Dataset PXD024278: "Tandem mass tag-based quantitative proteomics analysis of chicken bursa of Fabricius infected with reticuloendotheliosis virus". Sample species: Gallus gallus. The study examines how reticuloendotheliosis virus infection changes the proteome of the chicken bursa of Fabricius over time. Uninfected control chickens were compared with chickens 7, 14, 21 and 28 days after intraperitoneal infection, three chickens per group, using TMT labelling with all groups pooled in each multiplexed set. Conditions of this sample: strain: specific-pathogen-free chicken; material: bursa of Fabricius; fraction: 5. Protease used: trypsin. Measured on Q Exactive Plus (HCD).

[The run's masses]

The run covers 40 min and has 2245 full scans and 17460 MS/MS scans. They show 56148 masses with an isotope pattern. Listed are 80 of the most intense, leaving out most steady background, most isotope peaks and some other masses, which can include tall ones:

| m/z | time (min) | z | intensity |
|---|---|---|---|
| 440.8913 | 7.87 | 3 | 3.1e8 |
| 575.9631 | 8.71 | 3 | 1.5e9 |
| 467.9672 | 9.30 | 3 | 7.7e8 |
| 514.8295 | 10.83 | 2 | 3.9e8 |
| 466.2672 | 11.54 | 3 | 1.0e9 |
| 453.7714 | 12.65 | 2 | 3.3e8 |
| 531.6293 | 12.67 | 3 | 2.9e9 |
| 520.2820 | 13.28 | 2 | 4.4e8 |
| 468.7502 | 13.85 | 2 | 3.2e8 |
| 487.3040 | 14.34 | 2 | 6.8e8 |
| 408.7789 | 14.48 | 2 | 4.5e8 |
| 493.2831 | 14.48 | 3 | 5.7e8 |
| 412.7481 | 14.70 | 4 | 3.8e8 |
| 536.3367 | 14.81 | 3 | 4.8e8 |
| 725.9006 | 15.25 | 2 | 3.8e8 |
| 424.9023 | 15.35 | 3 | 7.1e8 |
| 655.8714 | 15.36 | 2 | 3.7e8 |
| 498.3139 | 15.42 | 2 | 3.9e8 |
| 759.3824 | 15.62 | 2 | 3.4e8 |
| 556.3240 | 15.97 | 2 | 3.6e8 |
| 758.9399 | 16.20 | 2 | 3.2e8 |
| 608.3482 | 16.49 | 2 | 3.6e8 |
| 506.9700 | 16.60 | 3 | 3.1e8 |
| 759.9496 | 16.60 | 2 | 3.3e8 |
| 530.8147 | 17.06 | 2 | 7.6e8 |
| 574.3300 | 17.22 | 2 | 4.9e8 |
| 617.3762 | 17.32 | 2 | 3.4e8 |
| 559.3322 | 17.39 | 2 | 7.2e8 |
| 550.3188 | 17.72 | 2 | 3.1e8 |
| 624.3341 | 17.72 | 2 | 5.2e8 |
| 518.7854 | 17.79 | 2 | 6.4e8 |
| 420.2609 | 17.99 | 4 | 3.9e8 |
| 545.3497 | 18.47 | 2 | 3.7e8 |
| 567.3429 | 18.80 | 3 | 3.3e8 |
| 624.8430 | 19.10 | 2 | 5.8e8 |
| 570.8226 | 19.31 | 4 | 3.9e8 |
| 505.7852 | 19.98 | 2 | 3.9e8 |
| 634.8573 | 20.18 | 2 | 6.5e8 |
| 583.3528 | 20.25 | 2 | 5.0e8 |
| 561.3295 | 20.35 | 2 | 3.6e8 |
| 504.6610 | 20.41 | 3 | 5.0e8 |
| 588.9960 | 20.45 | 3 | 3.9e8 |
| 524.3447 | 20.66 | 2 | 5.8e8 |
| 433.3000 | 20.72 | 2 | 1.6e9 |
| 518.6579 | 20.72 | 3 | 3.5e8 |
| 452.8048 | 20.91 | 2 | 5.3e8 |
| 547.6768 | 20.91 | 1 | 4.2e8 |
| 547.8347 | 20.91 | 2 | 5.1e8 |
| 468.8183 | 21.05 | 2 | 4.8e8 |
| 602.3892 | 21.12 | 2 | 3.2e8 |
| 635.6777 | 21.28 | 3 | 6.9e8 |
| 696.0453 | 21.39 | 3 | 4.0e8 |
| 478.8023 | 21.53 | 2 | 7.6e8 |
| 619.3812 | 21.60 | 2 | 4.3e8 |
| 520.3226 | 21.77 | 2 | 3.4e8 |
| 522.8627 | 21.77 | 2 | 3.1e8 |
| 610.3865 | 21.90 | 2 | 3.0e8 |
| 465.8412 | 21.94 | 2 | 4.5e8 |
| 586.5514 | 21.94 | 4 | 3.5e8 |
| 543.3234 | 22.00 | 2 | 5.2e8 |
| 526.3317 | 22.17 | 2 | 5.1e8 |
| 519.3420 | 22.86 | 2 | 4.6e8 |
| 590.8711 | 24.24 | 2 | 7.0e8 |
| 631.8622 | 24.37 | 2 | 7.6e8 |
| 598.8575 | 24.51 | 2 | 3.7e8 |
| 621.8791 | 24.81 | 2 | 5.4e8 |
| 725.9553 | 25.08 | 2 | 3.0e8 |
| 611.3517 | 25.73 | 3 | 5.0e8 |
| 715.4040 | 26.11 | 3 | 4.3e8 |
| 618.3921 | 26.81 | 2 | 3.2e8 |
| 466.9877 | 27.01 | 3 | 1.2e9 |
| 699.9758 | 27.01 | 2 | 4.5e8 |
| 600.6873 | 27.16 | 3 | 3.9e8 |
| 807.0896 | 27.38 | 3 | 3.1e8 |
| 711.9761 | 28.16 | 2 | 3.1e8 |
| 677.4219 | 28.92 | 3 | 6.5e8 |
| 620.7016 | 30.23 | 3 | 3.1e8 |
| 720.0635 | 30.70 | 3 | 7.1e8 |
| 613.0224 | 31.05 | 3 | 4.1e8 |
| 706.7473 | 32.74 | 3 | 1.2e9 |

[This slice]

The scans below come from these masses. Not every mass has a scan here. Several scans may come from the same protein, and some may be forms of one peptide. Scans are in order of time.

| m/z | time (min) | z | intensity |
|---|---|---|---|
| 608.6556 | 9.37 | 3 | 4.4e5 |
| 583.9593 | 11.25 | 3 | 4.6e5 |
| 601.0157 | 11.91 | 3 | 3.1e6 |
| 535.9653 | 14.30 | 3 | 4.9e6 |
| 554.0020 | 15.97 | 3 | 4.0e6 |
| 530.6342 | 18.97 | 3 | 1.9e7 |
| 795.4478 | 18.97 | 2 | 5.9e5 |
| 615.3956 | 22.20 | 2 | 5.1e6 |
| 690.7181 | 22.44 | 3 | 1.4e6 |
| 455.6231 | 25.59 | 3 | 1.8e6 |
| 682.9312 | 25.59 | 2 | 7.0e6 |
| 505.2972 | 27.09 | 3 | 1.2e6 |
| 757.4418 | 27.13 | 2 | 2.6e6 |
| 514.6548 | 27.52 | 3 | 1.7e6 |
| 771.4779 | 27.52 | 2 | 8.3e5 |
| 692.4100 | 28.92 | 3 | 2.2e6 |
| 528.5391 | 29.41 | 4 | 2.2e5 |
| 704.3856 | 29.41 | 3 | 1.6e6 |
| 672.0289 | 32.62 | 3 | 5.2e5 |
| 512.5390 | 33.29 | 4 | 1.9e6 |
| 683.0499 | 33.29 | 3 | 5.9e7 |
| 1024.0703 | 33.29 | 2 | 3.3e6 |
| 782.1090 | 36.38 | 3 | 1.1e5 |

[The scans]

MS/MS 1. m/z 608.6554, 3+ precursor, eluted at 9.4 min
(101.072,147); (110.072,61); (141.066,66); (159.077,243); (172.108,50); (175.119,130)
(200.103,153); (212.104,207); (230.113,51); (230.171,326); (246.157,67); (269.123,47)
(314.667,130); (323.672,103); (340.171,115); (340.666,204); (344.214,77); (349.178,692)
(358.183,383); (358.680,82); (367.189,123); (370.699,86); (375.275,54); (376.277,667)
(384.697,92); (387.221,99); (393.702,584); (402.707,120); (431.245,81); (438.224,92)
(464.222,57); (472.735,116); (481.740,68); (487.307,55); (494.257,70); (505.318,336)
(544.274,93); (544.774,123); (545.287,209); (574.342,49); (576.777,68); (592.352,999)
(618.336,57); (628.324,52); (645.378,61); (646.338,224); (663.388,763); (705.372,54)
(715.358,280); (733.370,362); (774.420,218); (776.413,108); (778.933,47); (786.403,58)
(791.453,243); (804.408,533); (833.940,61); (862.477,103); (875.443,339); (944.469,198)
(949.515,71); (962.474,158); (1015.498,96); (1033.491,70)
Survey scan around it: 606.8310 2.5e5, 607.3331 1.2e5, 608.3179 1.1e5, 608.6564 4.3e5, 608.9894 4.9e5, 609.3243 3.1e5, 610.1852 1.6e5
Peak identities:
- Q immonium, 101.072
- SA-H2O internal, 141.066
- SA internal, 159.077
- AQ-CO internal, 172.108
- AQ internal, 200.103
- SAA-H2O internal, 212.104
- SAA internal, 230.113
- whole tag, 230.171
- b1, 344.214
- y1, 376.277
- y5-H2O++, 387.221
- b2, 431.245
- y2-H2O, 487.307
- y13+++, 494.257
- y2, 505.318
- b3, 545.287
- y3-H2O, 574.342
- y3, 592.352
- b4-H2O, 628.324
- y4-H2O, 645.378
- b4, 646.338
- y4, 663.388
- a5, 705.372
- b5-H2O, 715.358
- b5, 733.370
- y5-NH3, 774.420
- a6, 776.413
- b6-H2O, 786.403
- y5, 791.453
- b6, 804.408
- y6, 862.477
- b7, 875.443
- b8-H2O, 944.469
- y7, 949.515
- b8, 962.474
- b9-H2O, 1015.498
Putative peptide: [+229.1629]-NSNTSAASAQASEK[+229.1629]
Match confidence: secure
From: MAX gene-associated protein (MGA, A0A8V0ZDP0)

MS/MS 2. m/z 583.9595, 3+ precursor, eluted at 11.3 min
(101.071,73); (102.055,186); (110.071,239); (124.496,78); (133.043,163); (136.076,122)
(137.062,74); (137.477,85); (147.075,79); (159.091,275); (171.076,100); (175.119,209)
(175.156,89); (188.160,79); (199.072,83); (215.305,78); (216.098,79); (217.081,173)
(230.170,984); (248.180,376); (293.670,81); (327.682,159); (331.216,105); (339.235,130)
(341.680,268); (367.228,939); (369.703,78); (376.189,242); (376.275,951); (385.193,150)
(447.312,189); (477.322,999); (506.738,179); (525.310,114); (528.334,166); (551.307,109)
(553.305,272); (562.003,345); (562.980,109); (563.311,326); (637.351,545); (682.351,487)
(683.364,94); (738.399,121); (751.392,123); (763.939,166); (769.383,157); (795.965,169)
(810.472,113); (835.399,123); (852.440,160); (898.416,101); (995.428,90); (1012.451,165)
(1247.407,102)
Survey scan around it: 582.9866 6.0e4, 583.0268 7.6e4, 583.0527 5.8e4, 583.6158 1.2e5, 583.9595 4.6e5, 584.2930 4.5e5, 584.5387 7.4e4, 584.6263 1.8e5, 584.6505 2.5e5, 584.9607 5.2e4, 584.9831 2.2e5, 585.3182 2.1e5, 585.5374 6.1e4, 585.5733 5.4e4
Peak identities:
- E immonium, 102.055
- H immonium, 110.071
- C(cam) immonium, 133.043
- W immonium, 159.091
- ES-H2O internal, 199.072
- NT internal, 216.098
- ES internal, 217.081
- whole tag, 230.170
- a1, 339.235
- b3++, 341.680
- b1, 367.228
- y4++, 369.703
- b4-H2O++, 376.189
- y1, 376.275
- b4++, 385.193
- y2, 477.322
- b6++, 506.738
- a2, 525.310
- b2, 553.305
- y3, 637.351
- b3, 682.351
- y4, 738.399
- b4, 769.383
- y5, 852.440
- b5, 898.416
- b6-NH3, 995.428
- b6, 1012.451
Putative peptide: [+229.1629]-HWESENTC[+57.0215]TK[+229.1629]
Match confidence: secure
From: DNA helicase B (HELB, A0A8V0YG75)

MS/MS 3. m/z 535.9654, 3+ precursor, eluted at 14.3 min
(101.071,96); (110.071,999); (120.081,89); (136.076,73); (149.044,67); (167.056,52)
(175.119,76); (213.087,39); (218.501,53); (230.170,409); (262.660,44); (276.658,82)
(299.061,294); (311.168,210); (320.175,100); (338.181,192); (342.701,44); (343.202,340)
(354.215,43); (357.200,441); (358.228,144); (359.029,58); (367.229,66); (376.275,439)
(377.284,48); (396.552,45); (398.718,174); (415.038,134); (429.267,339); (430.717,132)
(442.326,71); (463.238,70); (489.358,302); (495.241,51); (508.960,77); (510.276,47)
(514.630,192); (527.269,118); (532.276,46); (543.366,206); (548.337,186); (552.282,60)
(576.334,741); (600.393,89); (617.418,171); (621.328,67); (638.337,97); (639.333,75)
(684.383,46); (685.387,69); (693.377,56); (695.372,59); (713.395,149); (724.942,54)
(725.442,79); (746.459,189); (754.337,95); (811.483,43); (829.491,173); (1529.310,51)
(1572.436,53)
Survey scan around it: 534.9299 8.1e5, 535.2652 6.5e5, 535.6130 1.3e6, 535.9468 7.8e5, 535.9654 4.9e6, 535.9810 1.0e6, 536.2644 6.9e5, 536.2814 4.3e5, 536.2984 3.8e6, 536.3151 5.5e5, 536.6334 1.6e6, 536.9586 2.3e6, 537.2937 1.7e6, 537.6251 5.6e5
Peak identities:
- Q immonium, 101.071
- H immonium, 110.071
- F immonium, 120.081
- whole tag, 230.170
- b4++, 357.200
- b1, 358.228
- y1, 376.275
- b2, 429.267
- b5++, 430.717
- y2, 489.358
- b6++, 495.241
- parent-CH4SO+++, 514.630
- a3, 548.337
- b3, 576.334
- y3-NH3, 600.393
- y3, 617.418
- b4, 713.395
- y4, 746.459
- y5-CH4SO, 829.491
Putative peptide: [+229.1629]-QAFHM[+15.9949]EQLK[+229.1629]
Match confidence: secure
From: SWI/SNF related BAF chromatin remodeling complex subunit C2 (SMARCC2, A0A8V1A2V3)

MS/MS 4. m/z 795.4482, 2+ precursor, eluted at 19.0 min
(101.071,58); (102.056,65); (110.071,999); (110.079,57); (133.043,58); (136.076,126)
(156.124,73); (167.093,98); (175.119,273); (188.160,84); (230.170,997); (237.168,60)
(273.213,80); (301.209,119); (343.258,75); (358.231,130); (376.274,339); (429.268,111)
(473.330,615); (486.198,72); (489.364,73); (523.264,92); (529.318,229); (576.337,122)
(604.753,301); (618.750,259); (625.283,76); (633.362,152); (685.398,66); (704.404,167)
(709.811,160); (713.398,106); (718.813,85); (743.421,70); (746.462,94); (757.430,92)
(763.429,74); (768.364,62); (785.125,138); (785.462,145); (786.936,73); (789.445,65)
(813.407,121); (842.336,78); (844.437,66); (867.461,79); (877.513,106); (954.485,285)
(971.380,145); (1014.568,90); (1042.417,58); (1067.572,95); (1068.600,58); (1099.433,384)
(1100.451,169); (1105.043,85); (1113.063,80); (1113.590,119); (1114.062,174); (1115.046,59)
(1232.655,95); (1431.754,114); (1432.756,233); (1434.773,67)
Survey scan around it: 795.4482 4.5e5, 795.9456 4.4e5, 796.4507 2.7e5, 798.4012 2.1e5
Compared with scan 3, this peptide measures about 15.99 Da lighter. Recurring here: that scan's b1, b2, b3, b4, y1, y2 and y4.
Peak identities:
- Q immonium, 101.071
- E immonium, 102.056
- H immonium, 110.071
- whole tag, 230.170
- b1, 358.231
- y1, 376.274
- b2, 429.268
- y2, 489.364
- b3, 576.337
- a4, 685.398
- b4, 713.398
- y4, 746.462
- parent-NH3++, 786.936
- b5, 844.437
- y5, 877.513
- y6, 1014.568
- y8, 1232.655
Putative peptide: [+229.1629]-QAFHMEQLK[+229.1629]
Match confidence: secure
From: SWI/SNF related BAF chromatin remodeling complex subunit C2 (SMARCC2, A0A8V1A2V3)

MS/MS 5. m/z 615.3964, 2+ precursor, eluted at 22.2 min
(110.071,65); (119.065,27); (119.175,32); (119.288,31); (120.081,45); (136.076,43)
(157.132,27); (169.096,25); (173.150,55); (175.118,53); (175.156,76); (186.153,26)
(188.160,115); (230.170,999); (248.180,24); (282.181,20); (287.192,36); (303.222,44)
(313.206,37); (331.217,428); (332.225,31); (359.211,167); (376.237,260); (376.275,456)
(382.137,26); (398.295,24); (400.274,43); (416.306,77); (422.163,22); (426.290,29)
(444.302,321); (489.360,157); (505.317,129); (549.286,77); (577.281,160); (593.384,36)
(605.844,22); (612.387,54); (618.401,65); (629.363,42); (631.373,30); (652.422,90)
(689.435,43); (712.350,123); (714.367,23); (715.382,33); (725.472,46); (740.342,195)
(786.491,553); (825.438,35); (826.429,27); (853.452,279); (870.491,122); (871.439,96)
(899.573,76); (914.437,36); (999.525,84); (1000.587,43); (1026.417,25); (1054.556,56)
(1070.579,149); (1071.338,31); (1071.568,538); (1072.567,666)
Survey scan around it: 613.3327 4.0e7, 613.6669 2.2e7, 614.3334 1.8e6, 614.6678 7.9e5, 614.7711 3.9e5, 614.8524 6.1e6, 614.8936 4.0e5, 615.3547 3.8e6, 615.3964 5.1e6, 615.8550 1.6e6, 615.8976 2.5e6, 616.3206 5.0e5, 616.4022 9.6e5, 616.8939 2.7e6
Peak identities:
- whole tag, 230.170
- LPA internal, 282.181
- a1, 303.222
- b1, 331.217
- y1, 376.275
- a2, 416.306
- b2-H2O, 426.290
- b2, 444.302
- y2, 505.317
- b4, 612.387
- y3, 618.401
- y4, 689.435
- b5, 725.472
- y5, 786.491
- y6, 899.573
Putative peptide: [+229.1629]-TLPAIEK[+229.1629]
Match confidence: secure
From: Interferon-induced GTP-binding protein Mx (MX, Q90597)

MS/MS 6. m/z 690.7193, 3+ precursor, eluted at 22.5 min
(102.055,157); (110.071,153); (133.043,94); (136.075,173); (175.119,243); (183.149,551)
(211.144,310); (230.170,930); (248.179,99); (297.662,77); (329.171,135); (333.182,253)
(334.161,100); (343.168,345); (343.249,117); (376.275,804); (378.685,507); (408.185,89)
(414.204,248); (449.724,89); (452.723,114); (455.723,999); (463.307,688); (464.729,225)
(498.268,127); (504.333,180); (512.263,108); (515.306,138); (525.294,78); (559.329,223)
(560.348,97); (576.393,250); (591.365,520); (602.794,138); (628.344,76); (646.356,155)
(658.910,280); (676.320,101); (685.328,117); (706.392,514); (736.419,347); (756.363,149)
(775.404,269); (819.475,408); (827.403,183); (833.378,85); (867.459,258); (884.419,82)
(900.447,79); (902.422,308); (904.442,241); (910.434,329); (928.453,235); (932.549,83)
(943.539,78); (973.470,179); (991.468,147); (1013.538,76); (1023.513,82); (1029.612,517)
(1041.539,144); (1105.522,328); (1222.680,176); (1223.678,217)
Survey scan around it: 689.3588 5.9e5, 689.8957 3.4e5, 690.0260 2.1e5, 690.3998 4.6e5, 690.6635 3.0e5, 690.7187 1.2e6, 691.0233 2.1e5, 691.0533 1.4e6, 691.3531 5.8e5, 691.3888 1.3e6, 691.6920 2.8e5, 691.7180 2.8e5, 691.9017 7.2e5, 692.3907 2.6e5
Peak identities:
- H immonium, 110.071
- C(cam) immonium, 133.043
- LP-CO internal, 183.149
- LP internal, 211.144
- whole tag, 230.170
- b4-H2O++, 334.161
- b4++, 343.168
- y1, 376.275
- b5++, 378.685
- b6++, 414.204
- b7-H2O++, 455.723
- b7++, 464.729
- y2, 504.333
- b8-H2O++, 512.263
- y7++, 515.306
- b3, 525.294
- y3, 591.365
- b4, 685.328
- y4, 706.392
- b5, 756.363
- y5, 819.475
- b6, 827.403
- b7-H2O, 910.434
- b7, 928.453
- a8, 1013.538
- b8-H2O, 1023.513
- y7, 1029.612
- b8, 1041.539
Putative peptide: [+229.1629]-HGTC[+57.0215]AATLPILDSQK[+229.1629]
Match confidence: secure
From: Ribonuclease T2 (RNASET2, A0A8V0XT65)

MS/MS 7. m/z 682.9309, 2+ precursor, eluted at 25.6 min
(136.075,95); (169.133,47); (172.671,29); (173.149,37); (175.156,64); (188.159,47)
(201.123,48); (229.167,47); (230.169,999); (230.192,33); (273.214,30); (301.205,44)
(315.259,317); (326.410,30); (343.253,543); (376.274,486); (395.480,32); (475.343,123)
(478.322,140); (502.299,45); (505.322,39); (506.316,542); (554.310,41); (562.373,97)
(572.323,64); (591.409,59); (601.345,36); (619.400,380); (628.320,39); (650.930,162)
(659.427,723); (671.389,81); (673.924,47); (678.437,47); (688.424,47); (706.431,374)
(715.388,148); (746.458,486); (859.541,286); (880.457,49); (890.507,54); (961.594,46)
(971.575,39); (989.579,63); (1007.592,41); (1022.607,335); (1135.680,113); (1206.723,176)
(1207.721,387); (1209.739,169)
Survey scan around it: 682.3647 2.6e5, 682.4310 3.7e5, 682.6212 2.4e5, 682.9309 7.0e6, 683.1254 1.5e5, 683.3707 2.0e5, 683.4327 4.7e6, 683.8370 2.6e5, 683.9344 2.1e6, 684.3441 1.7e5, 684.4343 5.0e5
Peak identities:
- Y immonium, 136.075
- LS internal, 201.123
- whole tag, 230.169
- a1, 315.259
- b1, 343.253
- y1, 376.274
- y2, 475.343
- a2, 478.322
- b2, 506.316
- y3, 562.373
- a3, 591.409
- b3, 619.400
- y4, 659.427
- parent-H2O++, 673.924
- a4, 678.437
- b4-H2O, 688.424
- b4, 706.431
- y5, 746.458
- y6, 859.541
- b6, 890.507
- a7, 961.594
- b7-H2O, 971.575
- b7, 989.579
- y7, 1022.607
Putative peptide: [+229.1629]-LYLSPSVK[+229.1629]
Match confidence: secure
From: DNA ligase (LIG3, A0A8V1ALB9)

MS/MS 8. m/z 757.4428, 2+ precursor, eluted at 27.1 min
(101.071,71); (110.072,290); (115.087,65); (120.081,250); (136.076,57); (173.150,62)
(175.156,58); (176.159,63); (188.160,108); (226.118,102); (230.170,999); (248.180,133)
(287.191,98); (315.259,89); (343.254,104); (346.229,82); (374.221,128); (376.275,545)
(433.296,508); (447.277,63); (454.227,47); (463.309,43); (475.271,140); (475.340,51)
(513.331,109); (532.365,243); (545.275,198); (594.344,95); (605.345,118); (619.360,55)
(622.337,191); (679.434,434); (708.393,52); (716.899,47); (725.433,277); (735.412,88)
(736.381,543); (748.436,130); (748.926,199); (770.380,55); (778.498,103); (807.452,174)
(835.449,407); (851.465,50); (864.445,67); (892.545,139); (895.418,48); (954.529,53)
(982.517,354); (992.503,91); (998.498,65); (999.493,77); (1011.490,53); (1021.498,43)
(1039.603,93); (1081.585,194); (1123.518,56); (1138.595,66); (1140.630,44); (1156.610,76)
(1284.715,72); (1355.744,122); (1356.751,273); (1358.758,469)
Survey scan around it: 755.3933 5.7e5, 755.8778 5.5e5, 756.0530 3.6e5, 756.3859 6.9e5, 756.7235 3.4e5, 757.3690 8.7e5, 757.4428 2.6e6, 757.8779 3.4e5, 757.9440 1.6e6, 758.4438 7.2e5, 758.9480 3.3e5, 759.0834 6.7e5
Peak identities:
- F immonium, 120.081
- whole tag, 230.170
- b1, 287.191
- a2, 346.229
- b2, 374.221
- y1, 376.275
- y2, 433.296
- a3, 447.277
- b3, 475.271
- y3, 532.365
- a4, 594.344
- y9-H2O++, 605.345
- b4, 622.337
- y4, 679.434
- b5, 736.381
- parent-H2O++, 748.436
- parent-NH3++, 748.926
- y5, 778.498
- a6, 807.452
- b6, 835.449
- y6, 892.545
- a7, 954.529
- b7, 982.517
- y7, 1039.603
- b8, 1081.585
- b9, 1138.595
Putative peptide: [+229.1629]-GSTFNVFVGK[+229.1629]
Match confidence: secure
From: peptidylprolyl isomerase (FKBP9, A0A8V0ZGR2)

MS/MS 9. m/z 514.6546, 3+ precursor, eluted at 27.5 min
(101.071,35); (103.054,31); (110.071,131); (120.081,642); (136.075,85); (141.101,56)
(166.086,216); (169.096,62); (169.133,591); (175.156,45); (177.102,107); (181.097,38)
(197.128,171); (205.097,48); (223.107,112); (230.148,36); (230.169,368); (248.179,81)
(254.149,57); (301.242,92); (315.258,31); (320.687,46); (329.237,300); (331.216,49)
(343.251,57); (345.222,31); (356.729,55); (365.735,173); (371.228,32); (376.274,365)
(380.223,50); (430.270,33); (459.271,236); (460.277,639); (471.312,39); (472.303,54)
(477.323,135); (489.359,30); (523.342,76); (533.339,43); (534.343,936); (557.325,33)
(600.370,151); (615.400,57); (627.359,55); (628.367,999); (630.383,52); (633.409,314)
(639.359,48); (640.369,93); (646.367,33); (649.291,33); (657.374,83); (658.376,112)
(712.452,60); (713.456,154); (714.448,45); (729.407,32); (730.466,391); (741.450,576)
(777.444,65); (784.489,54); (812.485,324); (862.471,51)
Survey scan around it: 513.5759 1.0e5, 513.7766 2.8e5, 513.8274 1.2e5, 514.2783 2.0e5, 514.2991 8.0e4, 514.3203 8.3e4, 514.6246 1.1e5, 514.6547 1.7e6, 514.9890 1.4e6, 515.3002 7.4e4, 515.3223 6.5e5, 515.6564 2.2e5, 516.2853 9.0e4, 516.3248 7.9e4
Peak identities:
- PA-CO internal, 141.101
- PA internal, 169.096
- PV-CO internal, 169.133
- PV internal, 197.128
- whole tag, 230.169
- PVG internal, 254.149
- a1, 301.242
- b1, 329.237
- y5-H2O++, 356.729
- y5++, 365.735
- y1, 376.274
- b2, 460.277
- y2, 477.323
- y3, 534.343
- b3, 557.325
- a4, 600.370
- y4-H2O, 615.400
- b4, 628.367
- y4, 633.409
- y5-H2O, 712.452
- a5, 713.456
- y5, 730.466
- b5, 741.450
- a6, 784.489
- b6, 812.485
Putative peptide: [+229.1629]-VMPALAPVGTK[+229.1629]
Match confidence: secure
From: MAX gene-associated protein (MGA, A0A8V0ZDP0)

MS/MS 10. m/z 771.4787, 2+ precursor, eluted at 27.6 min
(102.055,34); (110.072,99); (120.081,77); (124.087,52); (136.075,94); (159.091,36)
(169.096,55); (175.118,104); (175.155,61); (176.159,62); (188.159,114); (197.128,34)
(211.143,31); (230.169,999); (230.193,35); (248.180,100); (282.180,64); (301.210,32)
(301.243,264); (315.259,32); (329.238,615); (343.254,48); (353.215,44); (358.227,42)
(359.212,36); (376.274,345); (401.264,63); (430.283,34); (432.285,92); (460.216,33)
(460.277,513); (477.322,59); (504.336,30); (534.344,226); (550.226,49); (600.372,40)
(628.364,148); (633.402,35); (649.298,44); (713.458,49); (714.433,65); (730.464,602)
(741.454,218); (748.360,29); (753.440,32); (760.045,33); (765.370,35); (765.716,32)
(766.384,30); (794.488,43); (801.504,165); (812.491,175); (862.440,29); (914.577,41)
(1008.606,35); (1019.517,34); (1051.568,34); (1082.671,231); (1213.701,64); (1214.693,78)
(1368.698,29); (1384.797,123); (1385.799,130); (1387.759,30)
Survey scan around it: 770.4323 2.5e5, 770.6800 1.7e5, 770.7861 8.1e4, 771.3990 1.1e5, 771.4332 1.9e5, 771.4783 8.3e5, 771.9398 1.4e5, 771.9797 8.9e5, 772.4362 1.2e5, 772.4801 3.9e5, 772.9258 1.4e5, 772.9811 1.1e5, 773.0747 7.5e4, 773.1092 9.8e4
Same neutral mass as scan 9, in a different charge state and at about the same time. Shared peaks include that scan's b4, b5, b6, y1, y2, y3, y4 and y5.
Peak identities:
- PA internal, 169.096
- PV internal, 197.128
- whole tag, 230.169
- PAL internal, 282.180
- a1, 301.243
- b1, 329.238
- PALA internal, 353.215
- y1, 376.274
- a2, 432.285
- b2, 460.277
- y2, 477.322
- y3, 534.344
- a4, 600.372
- b4, 628.364
- y4, 633.402
- a5, 713.458
- y5, 730.464
- b5, 741.454
- b6-H2O, 794.488
- y6, 801.504
- b6, 812.491
- y7, 914.577
- b8, 1008.606
- y9, 1082.671
- y10, 1213.701
Putative peptide: [+229.1629]-VMPALAPVGTK[+229.1629]
Match confidence: secure
From: MAX gene-associated protein (MGA, A0A8V0ZDP0)

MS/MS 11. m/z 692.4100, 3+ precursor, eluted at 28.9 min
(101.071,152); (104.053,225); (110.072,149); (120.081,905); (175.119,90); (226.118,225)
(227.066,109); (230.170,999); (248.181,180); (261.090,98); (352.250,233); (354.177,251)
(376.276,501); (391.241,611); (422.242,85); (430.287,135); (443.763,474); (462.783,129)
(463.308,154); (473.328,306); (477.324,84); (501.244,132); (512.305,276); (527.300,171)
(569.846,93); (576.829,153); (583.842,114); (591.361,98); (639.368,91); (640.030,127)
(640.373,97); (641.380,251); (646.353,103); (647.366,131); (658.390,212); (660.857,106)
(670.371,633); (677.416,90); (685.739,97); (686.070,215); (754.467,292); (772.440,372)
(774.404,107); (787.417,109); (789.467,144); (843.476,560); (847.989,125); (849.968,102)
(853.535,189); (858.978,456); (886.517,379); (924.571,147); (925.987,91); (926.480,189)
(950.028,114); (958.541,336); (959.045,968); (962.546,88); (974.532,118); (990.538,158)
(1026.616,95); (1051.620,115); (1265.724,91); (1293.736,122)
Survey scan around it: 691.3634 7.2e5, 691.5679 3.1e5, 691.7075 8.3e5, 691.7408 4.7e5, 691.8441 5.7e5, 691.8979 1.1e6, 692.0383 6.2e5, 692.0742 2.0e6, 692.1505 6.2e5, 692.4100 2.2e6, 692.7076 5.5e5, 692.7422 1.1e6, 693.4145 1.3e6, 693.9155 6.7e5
Peak identities: none
Putative peptide: no peptide assigned

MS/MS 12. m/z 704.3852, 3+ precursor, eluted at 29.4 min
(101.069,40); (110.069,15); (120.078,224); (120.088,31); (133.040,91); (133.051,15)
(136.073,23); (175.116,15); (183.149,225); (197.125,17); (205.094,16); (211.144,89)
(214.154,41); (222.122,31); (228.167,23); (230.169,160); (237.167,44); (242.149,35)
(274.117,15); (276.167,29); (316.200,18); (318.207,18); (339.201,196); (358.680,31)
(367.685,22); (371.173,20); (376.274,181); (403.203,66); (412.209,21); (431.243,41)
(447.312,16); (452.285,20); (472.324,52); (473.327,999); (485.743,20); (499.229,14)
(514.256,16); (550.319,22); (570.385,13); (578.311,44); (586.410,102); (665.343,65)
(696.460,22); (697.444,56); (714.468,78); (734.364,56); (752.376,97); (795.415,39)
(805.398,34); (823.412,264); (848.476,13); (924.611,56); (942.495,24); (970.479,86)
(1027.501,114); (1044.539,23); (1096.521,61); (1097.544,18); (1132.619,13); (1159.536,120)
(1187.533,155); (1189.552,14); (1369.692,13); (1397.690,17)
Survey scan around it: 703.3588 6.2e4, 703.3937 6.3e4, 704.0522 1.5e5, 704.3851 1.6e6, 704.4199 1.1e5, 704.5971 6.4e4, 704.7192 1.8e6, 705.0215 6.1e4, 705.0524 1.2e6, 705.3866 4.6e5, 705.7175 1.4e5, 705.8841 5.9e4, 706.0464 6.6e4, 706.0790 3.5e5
Peak identities:
- F immonium, 120.078
- PI-CO internal, 183.149
- PI internal, 211.144
- IQ-CO internal, 214.154
- whole tag, 230.169
- y2++, 237.167
- IQ internal, 242.149
- PIQ internal, 339.201
- C[+57.0215]PI internal, 371.173
- y1, 376.274
- b2, 431.243
- PIQI internal, 452.285
- y2, 473.327
- C[+57.0215]PIQ internal, 499.229
- a3, 550.319
- b3, 578.311
- y3, 586.410
- b4, 665.343
- y4-H2O, 696.460
- y4-NH3, 697.444
- y4, 714.468
- b5-H2O, 734.364
- b5, 752.376
- a6, 795.415
- b6-H2O, 805.398
- b6, 823.412
- y6, 924.611
- b7, 970.479
- b8, 1027.501
- a9, 1159.536
- b9, 1187.533
Putative peptide: [+229.1629]-SNFSSAFGC[+57.0215]PIQIPK[+229.1629]
Match confidence: secure
From: Interferon-induced GTP-binding protein Mx (MX, Q90597)

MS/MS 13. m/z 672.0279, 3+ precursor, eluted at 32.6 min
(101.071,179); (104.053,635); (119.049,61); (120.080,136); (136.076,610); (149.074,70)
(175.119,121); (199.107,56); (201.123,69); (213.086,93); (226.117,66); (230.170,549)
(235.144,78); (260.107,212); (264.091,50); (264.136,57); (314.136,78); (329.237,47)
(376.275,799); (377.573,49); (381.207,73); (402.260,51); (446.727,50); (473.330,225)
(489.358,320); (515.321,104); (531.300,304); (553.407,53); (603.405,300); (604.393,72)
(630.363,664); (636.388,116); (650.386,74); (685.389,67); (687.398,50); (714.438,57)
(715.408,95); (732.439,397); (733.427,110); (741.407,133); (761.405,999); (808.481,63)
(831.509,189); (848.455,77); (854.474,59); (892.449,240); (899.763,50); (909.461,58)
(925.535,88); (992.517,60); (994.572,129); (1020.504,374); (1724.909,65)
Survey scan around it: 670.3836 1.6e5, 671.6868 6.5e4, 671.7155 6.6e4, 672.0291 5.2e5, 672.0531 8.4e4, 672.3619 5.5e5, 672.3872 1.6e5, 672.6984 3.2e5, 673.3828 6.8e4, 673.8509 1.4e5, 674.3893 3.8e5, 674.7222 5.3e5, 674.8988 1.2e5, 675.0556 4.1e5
Peak identities:
- Q immonium, 101.071
- M immonium, 104.053
- Y immonium, 136.076
- whole tag, 230.170
- MQ internal, 260.107
- y1, 376.275
- b2, 402.260
- y2, 489.358
- b3, 531.300
- y3, 603.405
- b4, 630.363
- y4-H2O, 714.438
- y4-NH3, 715.408
- y4, 732.439
- b5, 761.405
- y5, 831.509
- b6, 892.449
- y6, 994.572
- b7, 1020.504
Putative peptide: [+229.1629]-ATEVMMQYVENLK[+229.1629]
Match confidence: secure
From: Inositol 1,4,5-triphosphate receptor associated 1 (IRAG1, A0A8V0ZH35)

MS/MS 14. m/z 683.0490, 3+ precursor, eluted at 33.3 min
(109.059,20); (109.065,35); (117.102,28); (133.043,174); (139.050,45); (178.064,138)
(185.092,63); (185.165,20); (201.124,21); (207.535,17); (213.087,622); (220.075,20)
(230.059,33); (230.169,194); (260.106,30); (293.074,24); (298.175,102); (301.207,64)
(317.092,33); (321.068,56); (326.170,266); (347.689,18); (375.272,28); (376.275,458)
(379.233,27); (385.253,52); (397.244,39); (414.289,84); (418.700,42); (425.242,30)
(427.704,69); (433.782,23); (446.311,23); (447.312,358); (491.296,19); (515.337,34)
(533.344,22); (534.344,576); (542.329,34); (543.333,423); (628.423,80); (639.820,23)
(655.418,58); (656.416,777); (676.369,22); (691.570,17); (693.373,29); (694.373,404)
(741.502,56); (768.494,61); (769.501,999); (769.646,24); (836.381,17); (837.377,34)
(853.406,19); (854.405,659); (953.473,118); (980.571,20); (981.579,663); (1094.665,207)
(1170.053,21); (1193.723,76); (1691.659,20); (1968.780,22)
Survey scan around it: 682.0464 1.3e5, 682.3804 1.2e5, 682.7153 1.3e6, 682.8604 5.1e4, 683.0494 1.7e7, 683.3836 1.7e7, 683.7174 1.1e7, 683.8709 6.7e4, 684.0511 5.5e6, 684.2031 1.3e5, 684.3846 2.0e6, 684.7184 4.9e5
Peak identities:
- C(cam) immonium, 133.043
- PD-CO internal, 185.092
- PD internal, 213.087
- whole tag, 230.169
- VC[+57.0215] internal, 260.106
- C[+57.0215]C[+57.0215]-CO internal, 293.074
- b1, 301.207
- C[+57.0215]C[+57.0215] internal, 321.068
- LPD internal, 326.170
- y4++, 347.689
- y1, 376.275
- b2, 414.289
- y5-H2O++, 418.700
- y5++, 427.704
- y2, 447.312
- a3, 515.337
- y3, 534.344
- b3, 543.333
- a4, 628.423
- y9++, 639.820
- b4, 656.416
- y4-H2O, 676.369
- y4, 694.373
- a5, 741.502
- b5, 769.501
- y5-NH3, 837.377
- y5, 854.405
- y6, 953.473
- b7, 981.579
- b8, 1094.665
- b9, 1193.723
Putative peptide: [+229.1629]-ALEILPDLVC[+57.0215]C[+57.0215]SAK[+229.1629]
Match confidence: secure
From: T-complex protein 1 subunit theta (CCT8, Q6EE31)

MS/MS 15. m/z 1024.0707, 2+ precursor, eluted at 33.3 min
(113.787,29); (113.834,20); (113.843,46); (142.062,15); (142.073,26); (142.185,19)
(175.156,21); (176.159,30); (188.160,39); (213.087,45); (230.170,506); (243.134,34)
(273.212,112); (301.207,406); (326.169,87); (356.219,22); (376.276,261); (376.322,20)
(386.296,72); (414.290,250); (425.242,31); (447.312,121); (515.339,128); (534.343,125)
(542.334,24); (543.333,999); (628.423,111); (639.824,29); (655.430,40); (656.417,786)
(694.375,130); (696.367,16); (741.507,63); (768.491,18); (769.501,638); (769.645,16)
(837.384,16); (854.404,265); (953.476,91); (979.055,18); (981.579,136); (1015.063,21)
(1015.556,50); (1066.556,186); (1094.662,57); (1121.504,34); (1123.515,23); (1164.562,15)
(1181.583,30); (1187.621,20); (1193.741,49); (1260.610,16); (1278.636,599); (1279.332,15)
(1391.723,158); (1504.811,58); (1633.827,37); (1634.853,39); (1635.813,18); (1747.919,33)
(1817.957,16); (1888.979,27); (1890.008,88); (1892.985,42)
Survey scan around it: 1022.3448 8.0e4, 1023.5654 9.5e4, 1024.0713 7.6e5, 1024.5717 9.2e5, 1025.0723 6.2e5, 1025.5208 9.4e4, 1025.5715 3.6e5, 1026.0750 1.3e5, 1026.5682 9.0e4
The same neutral mass as scan 14, at another charge and at about the same time. Recurring here: scan 14's b9, y1, y2, y3, y4, y5, y6 and y9++.
Peak identities:
- PD internal, 213.087
- whole tag, 230.170
- LE internal, 243.134
- a1, 273.212
- b1, 301.207
- LPD internal, 326.169
- LEI internal, 356.219
- y1, 376.276
- a2, 386.296
- b2, 414.290
- PDLV internal, 425.242
- y2, 447.312
- a3, 515.339
- y3, 534.343
- b3, 543.333
- a4, 628.423
- y9++, 639.824
- b4, 656.417
- y4, 694.375
- y10++, 696.367
- a5, 741.507
- b5, 769.501
- y5-NH3, 837.384
- y5, 854.404
- y6, 953.476
- b7, 981.579
- parent-H2O++, 1015.063
- parent-NH3++, 1015.556
- y7, 1066.556
- b8, 1094.662
- y8-NH3, 1164.562
- y8, 1181.583
- b9, 1193.741
- y9, 1278.636
- y10, 1391.723
- y11, 1504.811
Putative peptide: [+229.1629]-ALEILPDLVC[+57.0215]C[+57.0215]SAK[+229.1629]
Match confidence: secure
From: T-complex protein 1 subunit theta (CCT8, Q6EE31)

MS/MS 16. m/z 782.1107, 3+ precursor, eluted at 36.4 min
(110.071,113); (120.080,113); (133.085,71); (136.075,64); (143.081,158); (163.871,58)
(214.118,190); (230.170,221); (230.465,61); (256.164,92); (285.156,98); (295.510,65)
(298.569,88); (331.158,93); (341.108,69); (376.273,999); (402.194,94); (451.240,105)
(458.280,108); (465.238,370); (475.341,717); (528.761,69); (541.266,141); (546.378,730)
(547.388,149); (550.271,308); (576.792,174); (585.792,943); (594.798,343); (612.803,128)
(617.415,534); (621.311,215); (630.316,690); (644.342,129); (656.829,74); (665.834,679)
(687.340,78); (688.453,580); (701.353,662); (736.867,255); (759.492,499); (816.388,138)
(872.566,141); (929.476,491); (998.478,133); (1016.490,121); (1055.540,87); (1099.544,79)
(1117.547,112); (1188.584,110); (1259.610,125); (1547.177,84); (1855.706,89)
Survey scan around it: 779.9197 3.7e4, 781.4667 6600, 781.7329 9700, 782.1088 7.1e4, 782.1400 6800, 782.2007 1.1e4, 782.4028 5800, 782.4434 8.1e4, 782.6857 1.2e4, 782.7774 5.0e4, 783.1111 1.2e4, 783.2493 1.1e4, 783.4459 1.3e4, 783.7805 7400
Peak identities:
- AA internal, 143.081
- AAA internal, 214.118
- whole tag, 230.170
- AAL internal, 256.164
- AAAA internal, 285.156
- STAA internal, 331.158
- y1, 376.273
- b2, 458.280
- y2, 475.341
- y3, 546.378
- y4, 617.415
- b4, 644.342
- y5, 688.453
- b5, 701.353
- y6, 759.492
- b6, 816.388
- y7, 872.566
- b7, 929.476
- b8-H2O, 998.478
- b8, 1016.490
- b9-H2O, 1099.544
- b9, 1117.547
- b10, 1188.584
- b11, 1259.610
Putative peptide: [+229.1629]-DIGEGN[+0.9840]LSTAAAAALAAAAVK[+229.1629]
Match confidence: probable
From: SWI/SNF related BAF chromatin remodeling complex subunit C2 (SMARCC2, A0A8V1A2V3)

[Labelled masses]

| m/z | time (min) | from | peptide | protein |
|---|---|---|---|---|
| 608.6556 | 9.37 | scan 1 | [+229.1629]-NSNTSAASAQASEK[+229.1629] | MGA |
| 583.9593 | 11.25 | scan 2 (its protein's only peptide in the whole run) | [+229.1629]-HWESENTC[+57.0215]TK[+229.1629] | HELB (rests on one peptide) |
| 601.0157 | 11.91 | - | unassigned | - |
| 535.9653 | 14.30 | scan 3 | [+229.1629]-QAFHM[+15.9949]EQLK[+229.1629] | SMARCC2 |
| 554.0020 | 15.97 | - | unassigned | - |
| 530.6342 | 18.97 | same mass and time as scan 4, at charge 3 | [+229.1629]-QAFHMEQLK[+229.1629] | SMARCC2 |
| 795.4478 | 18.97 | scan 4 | [+229.1629]-QAFHMEQLK[+229.1629] | SMARCC2 |
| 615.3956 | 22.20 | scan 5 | [+229.1629]-TLPAIEK[+229.1629] | MX |
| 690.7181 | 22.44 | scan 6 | [+229.1629]-HGTC[+57.0215]AATLPILDSQK[+229.1629] | RNASET2 |
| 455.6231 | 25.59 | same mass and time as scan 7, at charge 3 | [+229.1629]-LYLSPSVK[+229.1629] | LIG3 |
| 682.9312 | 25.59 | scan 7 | [+229.1629]-LYLSPSVK[+229.1629] | LIG3 |
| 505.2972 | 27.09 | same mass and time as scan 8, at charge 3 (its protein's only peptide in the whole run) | [+229.1629]-GSTFNVFVGK[+229.1629] | FKBP9 (rests on one peptide) |
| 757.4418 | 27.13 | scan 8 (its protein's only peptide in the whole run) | [+229.1629]-GSTFNVFVGK[+229.1629] | FKBP9 (rests on one peptide) |
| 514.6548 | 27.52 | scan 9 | [+229.1629]-VMPALAPVGTK[+229.1629] | MGA |
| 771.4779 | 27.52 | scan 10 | [+229.1629]-VMPALAPVGTK[+229.1629] | MGA |
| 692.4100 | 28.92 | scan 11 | unassigned | - |
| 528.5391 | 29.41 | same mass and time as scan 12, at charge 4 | [+229.1629]-SNFSSAFGC[+57.0215]PIQIPK[+229.1629] | MX |
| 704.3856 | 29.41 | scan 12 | [+229.1629]-SNFSSAFGC[+57.0215]PIQIPK[+229.1629] | MX |
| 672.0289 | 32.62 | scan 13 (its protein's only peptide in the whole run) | [+229.1629]-ATEVMMQYVENLK[+229.1629] | IRAG1 (rests on one peptide) |
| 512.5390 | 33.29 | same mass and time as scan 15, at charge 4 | [+229.1629]-ALEILPDLVC[+57.0215]C[+57.0215]SAK[+229.1629] | CCT8 |
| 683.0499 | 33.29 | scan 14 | [+229.1629]-ALEILPDLVC[+57.0215]C[+57.0215]SAK[+229.1629] | CCT8 |
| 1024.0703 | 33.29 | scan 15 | [+229.1629]-ALEILPDLVC[+57.0215]C[+57.0215]SAK[+229.1629] | CCT8 |
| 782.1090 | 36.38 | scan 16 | [+229.1629]-DIGEGN[+0.9840]LSTAAAAALAAAAVK[+229.1629] | SMARCC2 |

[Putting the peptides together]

- Scans 1, 9 and 10: 2 peptides of MAX gene-associated protein (MGA, A0A8V0ZDP0). These scans cover residues 2830-2843 and 3204-3214 of its 3228 residues.
- Scans 3, 4 and 16: 2 peptides of SWI/SNF related BAF chromatin remodeling complex subunit C2 (SMARCC2, A0A8V1A2V3). These scans cover residues 882-902 and 962-970 of its 1220 residues.
- Scans 5 and 12: 2 peptides of Interferon-induced GTP-binding protein Mx (MX, Q90597). These scans cover residues 6-20 and 382-388 of its 705 residues.